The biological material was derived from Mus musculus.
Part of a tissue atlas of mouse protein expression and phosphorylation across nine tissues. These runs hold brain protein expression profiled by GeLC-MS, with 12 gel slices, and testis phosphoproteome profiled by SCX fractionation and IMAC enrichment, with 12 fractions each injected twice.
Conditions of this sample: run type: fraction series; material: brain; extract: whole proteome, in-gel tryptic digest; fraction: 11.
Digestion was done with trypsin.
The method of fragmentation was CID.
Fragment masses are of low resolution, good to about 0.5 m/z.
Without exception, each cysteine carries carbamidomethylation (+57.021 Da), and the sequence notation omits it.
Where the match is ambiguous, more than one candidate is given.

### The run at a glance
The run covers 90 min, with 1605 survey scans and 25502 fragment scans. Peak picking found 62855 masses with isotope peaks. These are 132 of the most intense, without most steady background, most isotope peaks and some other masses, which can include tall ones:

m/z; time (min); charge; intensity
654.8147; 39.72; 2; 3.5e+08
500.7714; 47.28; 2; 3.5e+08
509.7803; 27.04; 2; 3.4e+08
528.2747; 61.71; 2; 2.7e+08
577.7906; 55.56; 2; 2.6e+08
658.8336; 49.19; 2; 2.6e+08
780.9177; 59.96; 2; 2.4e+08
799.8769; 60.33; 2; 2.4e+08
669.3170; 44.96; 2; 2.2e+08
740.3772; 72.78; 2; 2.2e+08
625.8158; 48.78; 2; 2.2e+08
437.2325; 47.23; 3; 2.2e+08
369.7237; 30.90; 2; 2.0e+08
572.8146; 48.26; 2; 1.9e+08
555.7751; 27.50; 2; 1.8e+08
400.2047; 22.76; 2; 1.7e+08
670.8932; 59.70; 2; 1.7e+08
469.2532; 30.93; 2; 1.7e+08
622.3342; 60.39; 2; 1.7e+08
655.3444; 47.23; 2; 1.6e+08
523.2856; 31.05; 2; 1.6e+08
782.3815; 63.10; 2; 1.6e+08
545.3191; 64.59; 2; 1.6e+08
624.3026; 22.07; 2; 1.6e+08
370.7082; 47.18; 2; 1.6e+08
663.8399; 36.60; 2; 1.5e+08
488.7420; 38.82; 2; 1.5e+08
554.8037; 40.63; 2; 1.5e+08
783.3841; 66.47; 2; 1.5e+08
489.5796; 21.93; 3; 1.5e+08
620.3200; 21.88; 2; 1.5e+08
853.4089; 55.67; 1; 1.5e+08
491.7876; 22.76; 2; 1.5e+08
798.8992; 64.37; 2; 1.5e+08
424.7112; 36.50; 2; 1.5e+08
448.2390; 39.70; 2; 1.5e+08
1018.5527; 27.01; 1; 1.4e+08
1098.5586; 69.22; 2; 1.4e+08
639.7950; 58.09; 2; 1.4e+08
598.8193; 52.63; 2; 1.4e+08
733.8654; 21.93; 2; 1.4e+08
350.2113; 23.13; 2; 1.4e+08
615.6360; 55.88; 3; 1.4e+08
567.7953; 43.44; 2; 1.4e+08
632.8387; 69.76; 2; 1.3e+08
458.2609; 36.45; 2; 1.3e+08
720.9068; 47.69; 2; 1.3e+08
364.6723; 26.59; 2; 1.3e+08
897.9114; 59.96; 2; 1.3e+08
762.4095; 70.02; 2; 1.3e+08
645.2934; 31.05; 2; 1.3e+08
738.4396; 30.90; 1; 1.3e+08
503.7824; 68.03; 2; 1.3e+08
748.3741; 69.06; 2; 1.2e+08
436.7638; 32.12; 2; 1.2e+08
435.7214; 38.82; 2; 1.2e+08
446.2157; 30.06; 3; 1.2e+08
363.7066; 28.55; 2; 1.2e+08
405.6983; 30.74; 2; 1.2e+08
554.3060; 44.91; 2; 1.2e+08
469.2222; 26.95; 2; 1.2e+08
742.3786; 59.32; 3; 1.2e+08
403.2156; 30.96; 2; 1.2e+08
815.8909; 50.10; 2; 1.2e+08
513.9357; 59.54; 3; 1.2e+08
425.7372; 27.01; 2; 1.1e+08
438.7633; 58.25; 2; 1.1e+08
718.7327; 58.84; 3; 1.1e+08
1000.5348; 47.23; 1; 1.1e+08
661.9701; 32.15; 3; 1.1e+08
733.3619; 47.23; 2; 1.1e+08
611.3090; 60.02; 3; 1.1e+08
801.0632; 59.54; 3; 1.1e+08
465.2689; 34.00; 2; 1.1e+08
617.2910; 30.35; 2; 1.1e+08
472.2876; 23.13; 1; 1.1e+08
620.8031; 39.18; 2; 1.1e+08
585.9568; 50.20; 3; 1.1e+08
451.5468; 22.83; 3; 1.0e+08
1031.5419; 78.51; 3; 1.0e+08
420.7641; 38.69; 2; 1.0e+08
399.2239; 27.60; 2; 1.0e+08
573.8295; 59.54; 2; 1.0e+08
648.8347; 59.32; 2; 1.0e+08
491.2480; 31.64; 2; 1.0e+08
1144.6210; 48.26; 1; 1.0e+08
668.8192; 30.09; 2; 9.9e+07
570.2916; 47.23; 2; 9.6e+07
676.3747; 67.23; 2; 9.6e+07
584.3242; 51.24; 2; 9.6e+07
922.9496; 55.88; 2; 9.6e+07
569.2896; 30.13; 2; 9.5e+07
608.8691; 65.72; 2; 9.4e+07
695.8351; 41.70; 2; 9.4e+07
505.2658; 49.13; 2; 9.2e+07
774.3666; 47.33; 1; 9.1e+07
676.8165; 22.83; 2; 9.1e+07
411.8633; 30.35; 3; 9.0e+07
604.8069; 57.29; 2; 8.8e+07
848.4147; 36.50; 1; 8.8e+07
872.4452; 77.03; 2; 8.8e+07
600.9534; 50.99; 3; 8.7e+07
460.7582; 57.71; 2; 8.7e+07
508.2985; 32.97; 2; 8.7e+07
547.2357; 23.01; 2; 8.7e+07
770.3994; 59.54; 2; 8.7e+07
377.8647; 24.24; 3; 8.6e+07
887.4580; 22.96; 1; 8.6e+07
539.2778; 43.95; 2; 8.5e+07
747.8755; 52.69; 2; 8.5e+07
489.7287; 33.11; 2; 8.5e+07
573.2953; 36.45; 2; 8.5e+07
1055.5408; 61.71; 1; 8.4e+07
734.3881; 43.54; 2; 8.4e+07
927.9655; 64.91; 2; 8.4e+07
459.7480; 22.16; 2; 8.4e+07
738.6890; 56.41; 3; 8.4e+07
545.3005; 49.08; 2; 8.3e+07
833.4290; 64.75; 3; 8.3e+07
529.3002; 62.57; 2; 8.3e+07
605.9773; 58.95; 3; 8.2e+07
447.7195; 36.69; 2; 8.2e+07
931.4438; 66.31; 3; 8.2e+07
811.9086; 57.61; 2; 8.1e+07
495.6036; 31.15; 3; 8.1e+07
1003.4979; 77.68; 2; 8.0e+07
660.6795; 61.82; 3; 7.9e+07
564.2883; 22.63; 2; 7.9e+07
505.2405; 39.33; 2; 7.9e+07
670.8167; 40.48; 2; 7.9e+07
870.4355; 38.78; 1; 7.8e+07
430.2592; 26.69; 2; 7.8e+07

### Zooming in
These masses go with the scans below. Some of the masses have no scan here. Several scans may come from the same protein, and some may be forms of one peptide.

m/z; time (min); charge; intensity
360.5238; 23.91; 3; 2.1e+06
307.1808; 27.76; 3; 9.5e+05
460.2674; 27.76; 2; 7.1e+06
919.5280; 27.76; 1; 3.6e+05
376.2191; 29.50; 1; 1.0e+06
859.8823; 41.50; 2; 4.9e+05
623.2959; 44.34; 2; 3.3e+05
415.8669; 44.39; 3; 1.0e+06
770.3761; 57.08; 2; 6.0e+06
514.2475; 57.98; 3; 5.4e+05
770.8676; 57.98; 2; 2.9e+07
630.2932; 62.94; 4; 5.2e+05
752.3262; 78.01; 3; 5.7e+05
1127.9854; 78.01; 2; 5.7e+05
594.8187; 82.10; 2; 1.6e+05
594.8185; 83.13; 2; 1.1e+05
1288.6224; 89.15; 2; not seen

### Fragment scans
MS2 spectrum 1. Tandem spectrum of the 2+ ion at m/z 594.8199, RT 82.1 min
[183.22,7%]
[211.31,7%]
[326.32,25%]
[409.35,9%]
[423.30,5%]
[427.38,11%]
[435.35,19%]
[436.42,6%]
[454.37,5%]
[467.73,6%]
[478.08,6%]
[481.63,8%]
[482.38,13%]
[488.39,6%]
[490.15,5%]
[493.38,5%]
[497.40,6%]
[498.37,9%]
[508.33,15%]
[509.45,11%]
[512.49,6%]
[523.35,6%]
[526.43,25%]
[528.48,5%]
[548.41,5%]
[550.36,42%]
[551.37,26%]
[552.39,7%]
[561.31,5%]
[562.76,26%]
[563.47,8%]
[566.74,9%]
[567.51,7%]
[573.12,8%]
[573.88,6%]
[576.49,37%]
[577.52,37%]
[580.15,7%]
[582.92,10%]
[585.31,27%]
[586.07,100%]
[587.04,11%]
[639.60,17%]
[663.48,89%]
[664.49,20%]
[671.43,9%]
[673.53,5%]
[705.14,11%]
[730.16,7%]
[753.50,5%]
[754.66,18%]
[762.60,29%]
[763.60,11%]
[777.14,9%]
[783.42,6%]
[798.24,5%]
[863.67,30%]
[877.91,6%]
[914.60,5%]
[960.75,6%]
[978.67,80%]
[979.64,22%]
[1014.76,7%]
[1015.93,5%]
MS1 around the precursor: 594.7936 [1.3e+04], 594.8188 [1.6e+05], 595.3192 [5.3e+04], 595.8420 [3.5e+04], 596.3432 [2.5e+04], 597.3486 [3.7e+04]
Sequence: PLDTVLDM[+15.9949]LR
How sure: 99%
Source protein: Adenylate kinase isoenzyme 1 (Ak1, Q9R0Y5)
Peak identities: {"prec-H2O++": 586.07, "y5": 663.48, "y8": 978.67, "y4": 550.36, "y7": 863.67, "y6": 762.60, "b5": 526.43, "b3": 326.32, "y8 M+1": 979.64, "y5 M+1": 664.49, "y3": 435.35, "b7": 754.66, "b6": 639.60, "b5-H2O": 508.33, "y6 M+1": 763.60, "b4": 427.38, "b4-H2O": 409.35, "b2": 211.31, "a2": 183.22, "b9": 1014.76, "y3 M+1": 436.42, "y8-H2O": 960.75, "b9 M+1": 1015.93}

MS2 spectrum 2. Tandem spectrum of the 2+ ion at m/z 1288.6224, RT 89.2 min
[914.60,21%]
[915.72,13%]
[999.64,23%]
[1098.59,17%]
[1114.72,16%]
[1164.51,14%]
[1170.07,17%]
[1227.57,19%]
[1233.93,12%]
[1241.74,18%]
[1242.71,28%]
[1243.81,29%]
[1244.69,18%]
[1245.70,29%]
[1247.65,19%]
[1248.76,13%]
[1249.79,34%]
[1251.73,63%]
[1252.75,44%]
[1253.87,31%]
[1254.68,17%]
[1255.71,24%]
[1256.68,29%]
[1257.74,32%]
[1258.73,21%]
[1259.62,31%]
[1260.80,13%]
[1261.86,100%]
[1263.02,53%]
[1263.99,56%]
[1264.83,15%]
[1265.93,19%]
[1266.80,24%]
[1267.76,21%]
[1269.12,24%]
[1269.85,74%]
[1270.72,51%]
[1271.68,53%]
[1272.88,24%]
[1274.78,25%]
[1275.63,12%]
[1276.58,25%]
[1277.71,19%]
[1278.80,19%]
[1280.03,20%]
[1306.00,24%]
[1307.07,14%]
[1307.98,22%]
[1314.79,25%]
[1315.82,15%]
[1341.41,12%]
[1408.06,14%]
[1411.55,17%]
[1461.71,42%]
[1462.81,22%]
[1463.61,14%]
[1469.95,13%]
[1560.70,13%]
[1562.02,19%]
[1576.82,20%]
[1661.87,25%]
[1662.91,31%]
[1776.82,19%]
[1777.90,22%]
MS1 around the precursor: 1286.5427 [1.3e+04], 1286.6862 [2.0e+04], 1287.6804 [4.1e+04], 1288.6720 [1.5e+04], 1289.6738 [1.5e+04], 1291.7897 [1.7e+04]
Sequence: KVNAEGTVDTVFSEVCTYLDSLK isolated at M+1
How sure: 80%
Other possibilities: KVN[+0.9840]AEGTVDTVFSEVCTYLDSLK [5%]
Source protein: Adenylate kinase isoenzyme 1 (Ak1, Q9R0Y5)
Peak identities for the leading candidate: {"b12": 1261.86, "b12 M+1": 1263.02, "y12": 1461.71, "y14 M+1": 1662.91, "b12-H2O": 1243.81, "y14": 1661.87, "y11": 1314.79, "y8": 999.64, "y12 M+1": 1462.81, "y15 M+1": 1777.90, "b9": 914.60, "b15": 1576.82, "y15": 1776.82, "y10": 1227.57, "y9": 1098.59, "b11": 1114.72, "y11 M+1": 1315.82, "y13": 1560.70, "b9 M+1": 915.72}

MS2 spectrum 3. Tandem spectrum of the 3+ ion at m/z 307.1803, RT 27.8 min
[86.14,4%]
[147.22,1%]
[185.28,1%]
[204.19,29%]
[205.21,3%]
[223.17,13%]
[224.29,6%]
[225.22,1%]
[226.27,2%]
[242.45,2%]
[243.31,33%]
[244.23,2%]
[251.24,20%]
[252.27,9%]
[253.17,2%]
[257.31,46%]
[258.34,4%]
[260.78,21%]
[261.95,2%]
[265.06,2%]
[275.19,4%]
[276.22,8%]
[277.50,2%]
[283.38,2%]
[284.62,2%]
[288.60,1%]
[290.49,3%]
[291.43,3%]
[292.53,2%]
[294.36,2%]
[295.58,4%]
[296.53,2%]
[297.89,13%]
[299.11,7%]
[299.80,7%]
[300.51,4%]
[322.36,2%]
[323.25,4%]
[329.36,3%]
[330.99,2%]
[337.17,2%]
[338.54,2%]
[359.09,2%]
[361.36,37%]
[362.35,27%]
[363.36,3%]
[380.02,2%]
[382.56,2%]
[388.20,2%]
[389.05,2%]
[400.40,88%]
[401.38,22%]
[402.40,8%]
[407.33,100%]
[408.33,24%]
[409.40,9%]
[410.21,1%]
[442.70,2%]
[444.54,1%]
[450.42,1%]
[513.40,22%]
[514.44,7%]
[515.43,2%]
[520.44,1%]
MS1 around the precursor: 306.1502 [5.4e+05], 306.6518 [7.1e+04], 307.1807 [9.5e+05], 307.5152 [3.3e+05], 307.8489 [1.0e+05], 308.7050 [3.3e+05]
Sequence: KLSAIMEK
How sure: 99%
Source protein: Adenylate kinase isoenzyme 1 (Ak1, Q9R0Y5)
Peak identities: {"y3": 407.33, "b4": 400.40, "b5++": 257.31, "y3++": 204.19, "y3 M+1": 408.33, "b5": 513.40, "b4 M+1": 401.38, "y4++": 260.78, "y2": 276.22, "b5 M+1": 514.44, "immonium L/I": 86.14, "b3": 329.36}

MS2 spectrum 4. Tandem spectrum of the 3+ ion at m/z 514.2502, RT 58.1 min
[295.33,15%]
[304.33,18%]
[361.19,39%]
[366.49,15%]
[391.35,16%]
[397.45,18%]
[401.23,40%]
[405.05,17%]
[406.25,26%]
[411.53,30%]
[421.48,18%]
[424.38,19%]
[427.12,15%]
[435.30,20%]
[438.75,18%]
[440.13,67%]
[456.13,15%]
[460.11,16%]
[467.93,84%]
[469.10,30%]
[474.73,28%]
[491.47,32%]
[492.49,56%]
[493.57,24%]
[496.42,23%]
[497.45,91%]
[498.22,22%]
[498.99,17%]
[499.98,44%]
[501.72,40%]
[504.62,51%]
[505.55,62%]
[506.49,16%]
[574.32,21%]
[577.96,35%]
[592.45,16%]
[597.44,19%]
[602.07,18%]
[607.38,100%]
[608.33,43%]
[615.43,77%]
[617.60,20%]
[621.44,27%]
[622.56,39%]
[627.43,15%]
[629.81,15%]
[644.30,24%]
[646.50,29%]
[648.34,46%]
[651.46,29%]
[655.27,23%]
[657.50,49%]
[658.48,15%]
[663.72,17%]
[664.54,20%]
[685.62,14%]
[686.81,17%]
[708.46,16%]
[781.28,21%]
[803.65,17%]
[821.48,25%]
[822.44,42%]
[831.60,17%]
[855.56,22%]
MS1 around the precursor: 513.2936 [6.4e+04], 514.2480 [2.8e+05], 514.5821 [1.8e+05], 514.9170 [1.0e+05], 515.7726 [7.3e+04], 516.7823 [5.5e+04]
Sequence: VDSSN[+0.9840]GFLIDGYPR
How sure: 90%
Source protein: Adenylate kinase isoenzyme 1 (Ak1, Q9R0Y5)
Peak identities: {"y5": 607.38, "b9++": 467.93, "y4": 492.49, "y5 M+1": 608.33, "b8++": 411.53, "b8": 821.48, "y4 M+1": 493.57, "y3": 435.30, "b7": 708.46}

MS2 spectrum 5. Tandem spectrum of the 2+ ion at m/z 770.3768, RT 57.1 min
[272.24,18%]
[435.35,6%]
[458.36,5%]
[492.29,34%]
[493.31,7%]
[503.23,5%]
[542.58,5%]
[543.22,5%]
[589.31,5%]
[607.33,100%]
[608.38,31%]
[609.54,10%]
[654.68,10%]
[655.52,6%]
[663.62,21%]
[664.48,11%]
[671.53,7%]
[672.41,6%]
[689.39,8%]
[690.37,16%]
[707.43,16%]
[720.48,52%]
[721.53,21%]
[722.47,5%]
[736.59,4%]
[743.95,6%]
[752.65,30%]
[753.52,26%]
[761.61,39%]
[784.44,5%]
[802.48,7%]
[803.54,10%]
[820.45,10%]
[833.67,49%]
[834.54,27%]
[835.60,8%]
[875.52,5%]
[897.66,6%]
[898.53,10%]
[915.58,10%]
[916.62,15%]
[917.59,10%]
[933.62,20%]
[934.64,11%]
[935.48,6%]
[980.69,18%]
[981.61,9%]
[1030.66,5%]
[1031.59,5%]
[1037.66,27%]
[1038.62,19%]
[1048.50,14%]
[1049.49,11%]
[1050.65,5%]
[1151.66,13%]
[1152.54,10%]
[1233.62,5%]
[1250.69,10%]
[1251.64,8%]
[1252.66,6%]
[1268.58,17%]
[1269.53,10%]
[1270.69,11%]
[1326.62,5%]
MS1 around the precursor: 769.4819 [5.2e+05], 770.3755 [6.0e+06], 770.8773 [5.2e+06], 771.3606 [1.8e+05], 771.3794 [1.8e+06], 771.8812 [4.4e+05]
Against scan 4, the neutral mass is about 0.99 Da lighter. Shared peaks include scan 4's y3, y4 and y5.
Sequence: VDSSNGFLIDGYPR
How sure: 99%
Source protein: Adenylate kinase isoenzyme 1 (Ak1, Q9R0Y5)
Peak identities: {"y5": 607.33, "y6": 720.48, "y7": 833.67, "prec-H2O++": 761.61, "y4": 492.29, "y5 M+1": 608.38, "y7 M+1": 834.54, "y9": 1037.66, "y12++": 663.62, "y6 M+1": 721.53, "b9": 933.62, "y9 M+1": 1038.62, "y2": 272.24, "y8": 980.69, "b12": 1268.58, "b7-NH3": 690.37, "b7": 707.43, "b9-NH3": 916.62, "b10": 1048.50, "y10": 1151.66, "b10 M+1": 1049.49, "b9 M+1": 934.64, "b8-NH3": 803.54, "b8": 820.45, "b12 M+1": 1269.53, "y10 M+1": 1152.54, "b9-NH3 M+1": 917.59, "b12-H2O": 1250.69, "b9-H2O": 915.58, "y8 M+1": 981.61, "b7-H2O": 689.39, "y4 M+1": 493.31, "b8-H2O": 802.48, "y3": 435.35, "b5": 503.23, "b10-NH3": 1031.59, "y5-H2O": 589.31, "b10-H2O": 1030.66, "b6-NH3": 543.22}

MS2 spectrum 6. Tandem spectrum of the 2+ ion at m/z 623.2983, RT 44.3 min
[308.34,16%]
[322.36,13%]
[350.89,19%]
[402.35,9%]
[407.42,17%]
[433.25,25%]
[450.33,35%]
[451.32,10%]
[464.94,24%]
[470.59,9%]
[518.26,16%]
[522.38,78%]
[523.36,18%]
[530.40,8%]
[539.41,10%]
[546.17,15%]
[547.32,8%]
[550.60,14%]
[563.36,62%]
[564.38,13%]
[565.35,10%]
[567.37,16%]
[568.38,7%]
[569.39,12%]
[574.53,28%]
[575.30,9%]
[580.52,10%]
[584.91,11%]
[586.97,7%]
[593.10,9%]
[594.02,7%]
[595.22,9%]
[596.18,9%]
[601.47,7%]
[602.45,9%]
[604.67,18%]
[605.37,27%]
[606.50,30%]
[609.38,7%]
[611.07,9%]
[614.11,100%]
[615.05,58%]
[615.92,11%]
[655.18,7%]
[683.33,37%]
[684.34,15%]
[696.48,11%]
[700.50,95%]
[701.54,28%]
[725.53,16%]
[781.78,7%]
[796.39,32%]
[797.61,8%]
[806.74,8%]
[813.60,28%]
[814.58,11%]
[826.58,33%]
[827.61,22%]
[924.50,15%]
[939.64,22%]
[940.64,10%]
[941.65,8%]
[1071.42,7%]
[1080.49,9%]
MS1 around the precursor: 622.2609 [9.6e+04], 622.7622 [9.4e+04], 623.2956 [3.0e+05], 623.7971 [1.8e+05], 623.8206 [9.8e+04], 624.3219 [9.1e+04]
Sequence: SDDDIHLQFR
How sure: 99%
Source protein: Protein N-terminal glutamine amidohydrolase (Ntaq1, Q80WB5)
Peak identities: {"prec-H2O++": 614.11, "y5": 700.50, "y8++": 522.38, "y4": 563.36, "b6": 683.33, "y3": 450.33, "b7": 796.39, "y5 M+1": 701.54, "y6": 813.60, "b4 or y3-NH3": 433.25, "y7++": 464.94, "y5++": 350.89, "y6++": 407.42, "a5": 518.26, "b6 M+1": 684.34, "b8": 924.50, "y2": 322.36, "y4 M+1": 564.38, "y6 M+1": 814.58, "y3 M+1": 451.32, "b9": 1071.42}

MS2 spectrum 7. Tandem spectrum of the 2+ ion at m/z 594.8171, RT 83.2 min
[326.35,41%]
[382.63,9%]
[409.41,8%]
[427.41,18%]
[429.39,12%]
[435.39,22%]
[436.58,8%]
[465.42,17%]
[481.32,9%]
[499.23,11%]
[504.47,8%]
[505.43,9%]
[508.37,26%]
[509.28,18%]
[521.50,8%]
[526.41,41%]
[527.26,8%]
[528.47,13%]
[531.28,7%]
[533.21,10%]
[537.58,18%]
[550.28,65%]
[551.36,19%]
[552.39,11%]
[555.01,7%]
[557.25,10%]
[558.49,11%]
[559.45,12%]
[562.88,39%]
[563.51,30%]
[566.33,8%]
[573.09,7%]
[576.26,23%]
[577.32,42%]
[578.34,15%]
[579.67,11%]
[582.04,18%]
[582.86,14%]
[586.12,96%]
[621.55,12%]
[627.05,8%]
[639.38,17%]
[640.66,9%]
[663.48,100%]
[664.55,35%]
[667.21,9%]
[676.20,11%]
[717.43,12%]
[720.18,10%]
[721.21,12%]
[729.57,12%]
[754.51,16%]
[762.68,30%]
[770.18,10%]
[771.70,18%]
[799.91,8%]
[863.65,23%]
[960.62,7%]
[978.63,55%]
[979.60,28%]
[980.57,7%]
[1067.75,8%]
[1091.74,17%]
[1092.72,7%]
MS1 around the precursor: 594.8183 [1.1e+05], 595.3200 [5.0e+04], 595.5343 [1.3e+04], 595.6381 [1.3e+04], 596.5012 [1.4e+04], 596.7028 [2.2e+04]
The same precursor as scan 1. Recurring here: scan 1's b6, b7, y3, y4, y5, y6, y7 and y8.
Sequence: PLDTVLDM[+15.9949]LR
How sure: 99%
Source protein: Adenylate kinase isoenzyme 1 (Ak1, Q9R0Y5)
Peak identities: {"y5": 663.48, "prec-H2O++": 586.12, "y4": 550.28, "y8": 978.63, "b5": 526.41, "b3": 326.35, "y5 M+1": 664.55, "y6": 762.68, "y8 M+1": 979.60, "b5-H2O": 508.37, "y7": 863.65, "y3": 435.39, "y4 M+1": 551.36, "b4": 427.41, "b6": 639.38, "y9": 1091.74, "b7": 754.51, "b6-H2O": 621.55, "b4-H2O": 409.41, "b5 M+1": 527.26, "y3 M+1": 436.58, "y8-H2O": 960.62, "y9 M+1": 1092.72}

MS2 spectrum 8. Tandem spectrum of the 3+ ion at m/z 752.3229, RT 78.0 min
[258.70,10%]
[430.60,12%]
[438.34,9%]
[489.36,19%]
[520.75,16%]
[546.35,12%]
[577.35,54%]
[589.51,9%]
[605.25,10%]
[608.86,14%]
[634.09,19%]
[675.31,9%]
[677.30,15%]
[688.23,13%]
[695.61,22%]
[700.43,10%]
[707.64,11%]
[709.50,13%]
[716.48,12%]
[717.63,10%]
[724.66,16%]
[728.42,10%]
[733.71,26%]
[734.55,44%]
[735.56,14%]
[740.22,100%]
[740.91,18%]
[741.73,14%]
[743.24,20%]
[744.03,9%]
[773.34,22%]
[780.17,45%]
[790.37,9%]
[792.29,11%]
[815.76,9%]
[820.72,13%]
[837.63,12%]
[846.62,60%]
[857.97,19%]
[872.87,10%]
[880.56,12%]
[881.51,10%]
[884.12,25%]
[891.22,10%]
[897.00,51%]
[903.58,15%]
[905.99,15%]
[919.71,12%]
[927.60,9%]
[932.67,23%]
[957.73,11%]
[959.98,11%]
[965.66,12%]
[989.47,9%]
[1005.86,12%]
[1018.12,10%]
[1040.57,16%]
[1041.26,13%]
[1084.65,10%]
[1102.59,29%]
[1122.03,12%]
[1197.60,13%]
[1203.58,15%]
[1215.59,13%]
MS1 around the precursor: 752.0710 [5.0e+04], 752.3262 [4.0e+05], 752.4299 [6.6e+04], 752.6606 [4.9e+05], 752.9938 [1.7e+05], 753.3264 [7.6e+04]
Sequence: EDFATFDYILCM[+15.9949]DESNLR
How sure: 99%
Source protein: Low molecular weight phosphotyrosine protein phosphatase (Acp1, Q9D358)
Peak identities: {"y13++": 846.62, "y9++": 577.35, "y14++": 897.00, "b9": 1102.59, "b14++": 884.12, "y15++": 932.67, "y10++": 634.09, "y4": 489.36, "y8": 1040.57, "b10": 1215.59, "b17++": 1041.26, "y7": 880.56, "b5-H2O": 546.35, "b15++": 927.60, "b8": 989.47}

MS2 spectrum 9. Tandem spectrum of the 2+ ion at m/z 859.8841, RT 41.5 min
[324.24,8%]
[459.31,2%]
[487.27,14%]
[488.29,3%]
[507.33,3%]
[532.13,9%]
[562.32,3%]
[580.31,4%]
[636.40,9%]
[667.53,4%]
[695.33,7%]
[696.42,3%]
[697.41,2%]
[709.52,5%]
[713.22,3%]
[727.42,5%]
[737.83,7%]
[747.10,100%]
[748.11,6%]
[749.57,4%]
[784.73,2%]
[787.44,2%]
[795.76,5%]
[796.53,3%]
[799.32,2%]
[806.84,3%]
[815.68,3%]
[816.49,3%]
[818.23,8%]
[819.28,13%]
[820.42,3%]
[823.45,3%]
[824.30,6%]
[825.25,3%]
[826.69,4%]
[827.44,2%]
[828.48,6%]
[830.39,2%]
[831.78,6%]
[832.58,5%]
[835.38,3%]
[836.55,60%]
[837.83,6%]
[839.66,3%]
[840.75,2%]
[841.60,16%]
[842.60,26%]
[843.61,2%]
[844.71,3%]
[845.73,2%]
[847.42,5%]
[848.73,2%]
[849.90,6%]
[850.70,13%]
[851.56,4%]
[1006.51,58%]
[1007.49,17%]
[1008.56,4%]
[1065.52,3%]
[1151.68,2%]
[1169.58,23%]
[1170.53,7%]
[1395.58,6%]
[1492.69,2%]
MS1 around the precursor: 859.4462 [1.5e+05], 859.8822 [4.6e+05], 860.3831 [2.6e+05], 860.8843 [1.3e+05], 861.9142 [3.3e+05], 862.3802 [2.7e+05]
Sequence: EPPPEYPCIETGDSK
How sure: 99%
Source protein: Protein N-terminal glutamine amidohydrolase (Ntaq1, Q80WB5)
Peak identities: {"y13++": 747.10, "y9": 1006.51, "y10": 1169.58, "y9 M+1": 1007.49, "prec-H2O++": 850.70, "y6": 636.40, "b3": 324.24, "b6-H2O": 695.33, "y10 M+1": 1170.53, "y12": 1395.58, "y5": 507.33, "b6": 713.22, "b6-H2O M+1": 696.42, "b9-H2O": 1065.52, "y13": 1492.69}

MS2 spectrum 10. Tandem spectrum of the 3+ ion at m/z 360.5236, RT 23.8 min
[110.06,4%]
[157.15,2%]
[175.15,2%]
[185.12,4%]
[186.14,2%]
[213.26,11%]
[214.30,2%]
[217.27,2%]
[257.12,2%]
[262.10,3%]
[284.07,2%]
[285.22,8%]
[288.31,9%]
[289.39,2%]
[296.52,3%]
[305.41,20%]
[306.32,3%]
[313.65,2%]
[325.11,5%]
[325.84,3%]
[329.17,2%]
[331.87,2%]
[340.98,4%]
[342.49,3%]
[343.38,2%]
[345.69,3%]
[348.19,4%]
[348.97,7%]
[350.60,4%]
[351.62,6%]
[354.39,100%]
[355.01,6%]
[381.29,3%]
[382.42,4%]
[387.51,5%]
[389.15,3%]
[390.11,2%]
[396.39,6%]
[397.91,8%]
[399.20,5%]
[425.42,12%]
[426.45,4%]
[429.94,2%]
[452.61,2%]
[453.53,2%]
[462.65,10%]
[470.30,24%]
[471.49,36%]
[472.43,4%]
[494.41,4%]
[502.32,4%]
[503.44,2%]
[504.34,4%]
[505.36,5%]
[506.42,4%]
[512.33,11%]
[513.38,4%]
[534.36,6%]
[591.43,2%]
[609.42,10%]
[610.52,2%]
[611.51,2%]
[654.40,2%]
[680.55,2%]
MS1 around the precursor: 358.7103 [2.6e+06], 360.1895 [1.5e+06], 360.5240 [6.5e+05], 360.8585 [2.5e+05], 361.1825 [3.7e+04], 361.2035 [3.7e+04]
Sequence: HFNAPSHIR isolated at M+1
How sure: 90%
Other possibilities: QRSVSPYSR [5%]
Source protein: Large ribosomal subunit protein uL24 (Rpl26, P61255)
Peak identities for the leading candidate: {"prec-H2O+++": 354.39, "y8++": 471.49, "b4": 470.30, "y5++": 305.41, "y3": 425.42, "y3++": 213.26, "y4": 512.33, "y5": 609.42, "y2": 288.31, "b2": 285.22, "y7++": 397.91, "b3": 399.20, "y4 M+1": 513.38, "y3 M+1": 426.45, "b3-H2O": 381.29, "y1": 175.15, "y6": 680.55, "y5 M+1": 610.52, "b6": 654.40}

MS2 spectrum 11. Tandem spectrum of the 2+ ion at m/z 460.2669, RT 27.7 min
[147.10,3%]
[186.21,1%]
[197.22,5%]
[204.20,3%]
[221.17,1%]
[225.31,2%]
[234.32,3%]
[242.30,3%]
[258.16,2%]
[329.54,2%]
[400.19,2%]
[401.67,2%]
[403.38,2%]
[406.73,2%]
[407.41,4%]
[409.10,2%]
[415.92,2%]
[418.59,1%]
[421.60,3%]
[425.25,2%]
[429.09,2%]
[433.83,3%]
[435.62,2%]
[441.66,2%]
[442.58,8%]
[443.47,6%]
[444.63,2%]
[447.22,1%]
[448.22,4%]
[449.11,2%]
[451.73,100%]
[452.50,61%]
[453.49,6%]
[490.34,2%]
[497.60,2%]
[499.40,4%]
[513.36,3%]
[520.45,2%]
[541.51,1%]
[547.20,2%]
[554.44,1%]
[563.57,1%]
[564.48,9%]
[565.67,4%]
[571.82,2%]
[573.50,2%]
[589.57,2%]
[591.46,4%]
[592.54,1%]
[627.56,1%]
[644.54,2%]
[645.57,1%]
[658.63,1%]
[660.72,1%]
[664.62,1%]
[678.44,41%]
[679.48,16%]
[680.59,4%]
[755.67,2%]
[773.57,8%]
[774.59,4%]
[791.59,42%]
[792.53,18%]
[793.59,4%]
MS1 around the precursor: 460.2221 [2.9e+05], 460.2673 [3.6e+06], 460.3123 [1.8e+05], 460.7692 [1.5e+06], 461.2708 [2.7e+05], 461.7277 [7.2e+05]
Sequence: KLSAIMEK
How sure: 99%
Source protein: Adenylate kinase isoenzyme 1 (Ak1, Q9R0Y5)
Peak identities: {"prec-H2O++": 451.73, "y7": 791.59, "y6": 678.44, "y7 M+1": 792.53, "y6 M+1": 679.48, "y5": 591.46, "y3": 407.41, "b5": 513.36, "b2": 242.30, "y1": 147.10, "b2-NH3": 225.31, "y5 M+1": 592.54}

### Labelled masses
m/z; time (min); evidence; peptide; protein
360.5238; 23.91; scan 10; HFNAPSHIR isolated at M+1; Rpl26
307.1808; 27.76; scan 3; KLSAIMEK; Ak1
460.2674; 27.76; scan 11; KLSAIMEK; Ak1
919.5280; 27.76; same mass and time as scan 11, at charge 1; KLSAIMEK; Ak1
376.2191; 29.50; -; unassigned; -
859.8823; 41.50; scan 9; EPPPEYPCIETGDSK; Ntaq1
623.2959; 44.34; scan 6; SDDDIHLQFR; Ntaq1
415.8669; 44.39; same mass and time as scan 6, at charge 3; SDDDIHLQFR; Ntaq1
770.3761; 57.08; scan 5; VDSSNGFLIDGYPR; Ak1
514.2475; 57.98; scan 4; VDSSN[+0.9840]GFLIDGYPR; Ak1
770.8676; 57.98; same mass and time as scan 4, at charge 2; VDSSN[+0.9840]GFLIDGYPR; Ak1
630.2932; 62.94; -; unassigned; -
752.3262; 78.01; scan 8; EDFATFDYILCM[+15.9949]DESNLR; Acp1
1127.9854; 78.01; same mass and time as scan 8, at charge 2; EDFATFDYILCM[+15.9949]DESNLR; Acp1
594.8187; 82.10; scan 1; PLDTVLDM[+15.9949]LR; Ak1
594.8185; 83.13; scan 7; PLDTVLDM[+15.9949]LR; Ak1
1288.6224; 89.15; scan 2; KVNAEGTVDTVFSEVCTYLDSLK isolated at M+1 (uncertain); Ak1

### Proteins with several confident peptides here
- Scans 1, 2, 3, 4, 5, 7 and 11: 4 peptides of Adenylate kinase isoenzyme 1 (Ak1, Q9R0Y5). These scans cover residues 56-63, 68-77, 84-97 and 172-194 of its 194 residues.
- Scans 6 and 9: 2 peptides of Protein N-terminal glutamine amidohydrolase (Ntaq1, Q80WB5). These scans cover residues 120-129 and 160-174 of its 209 residues.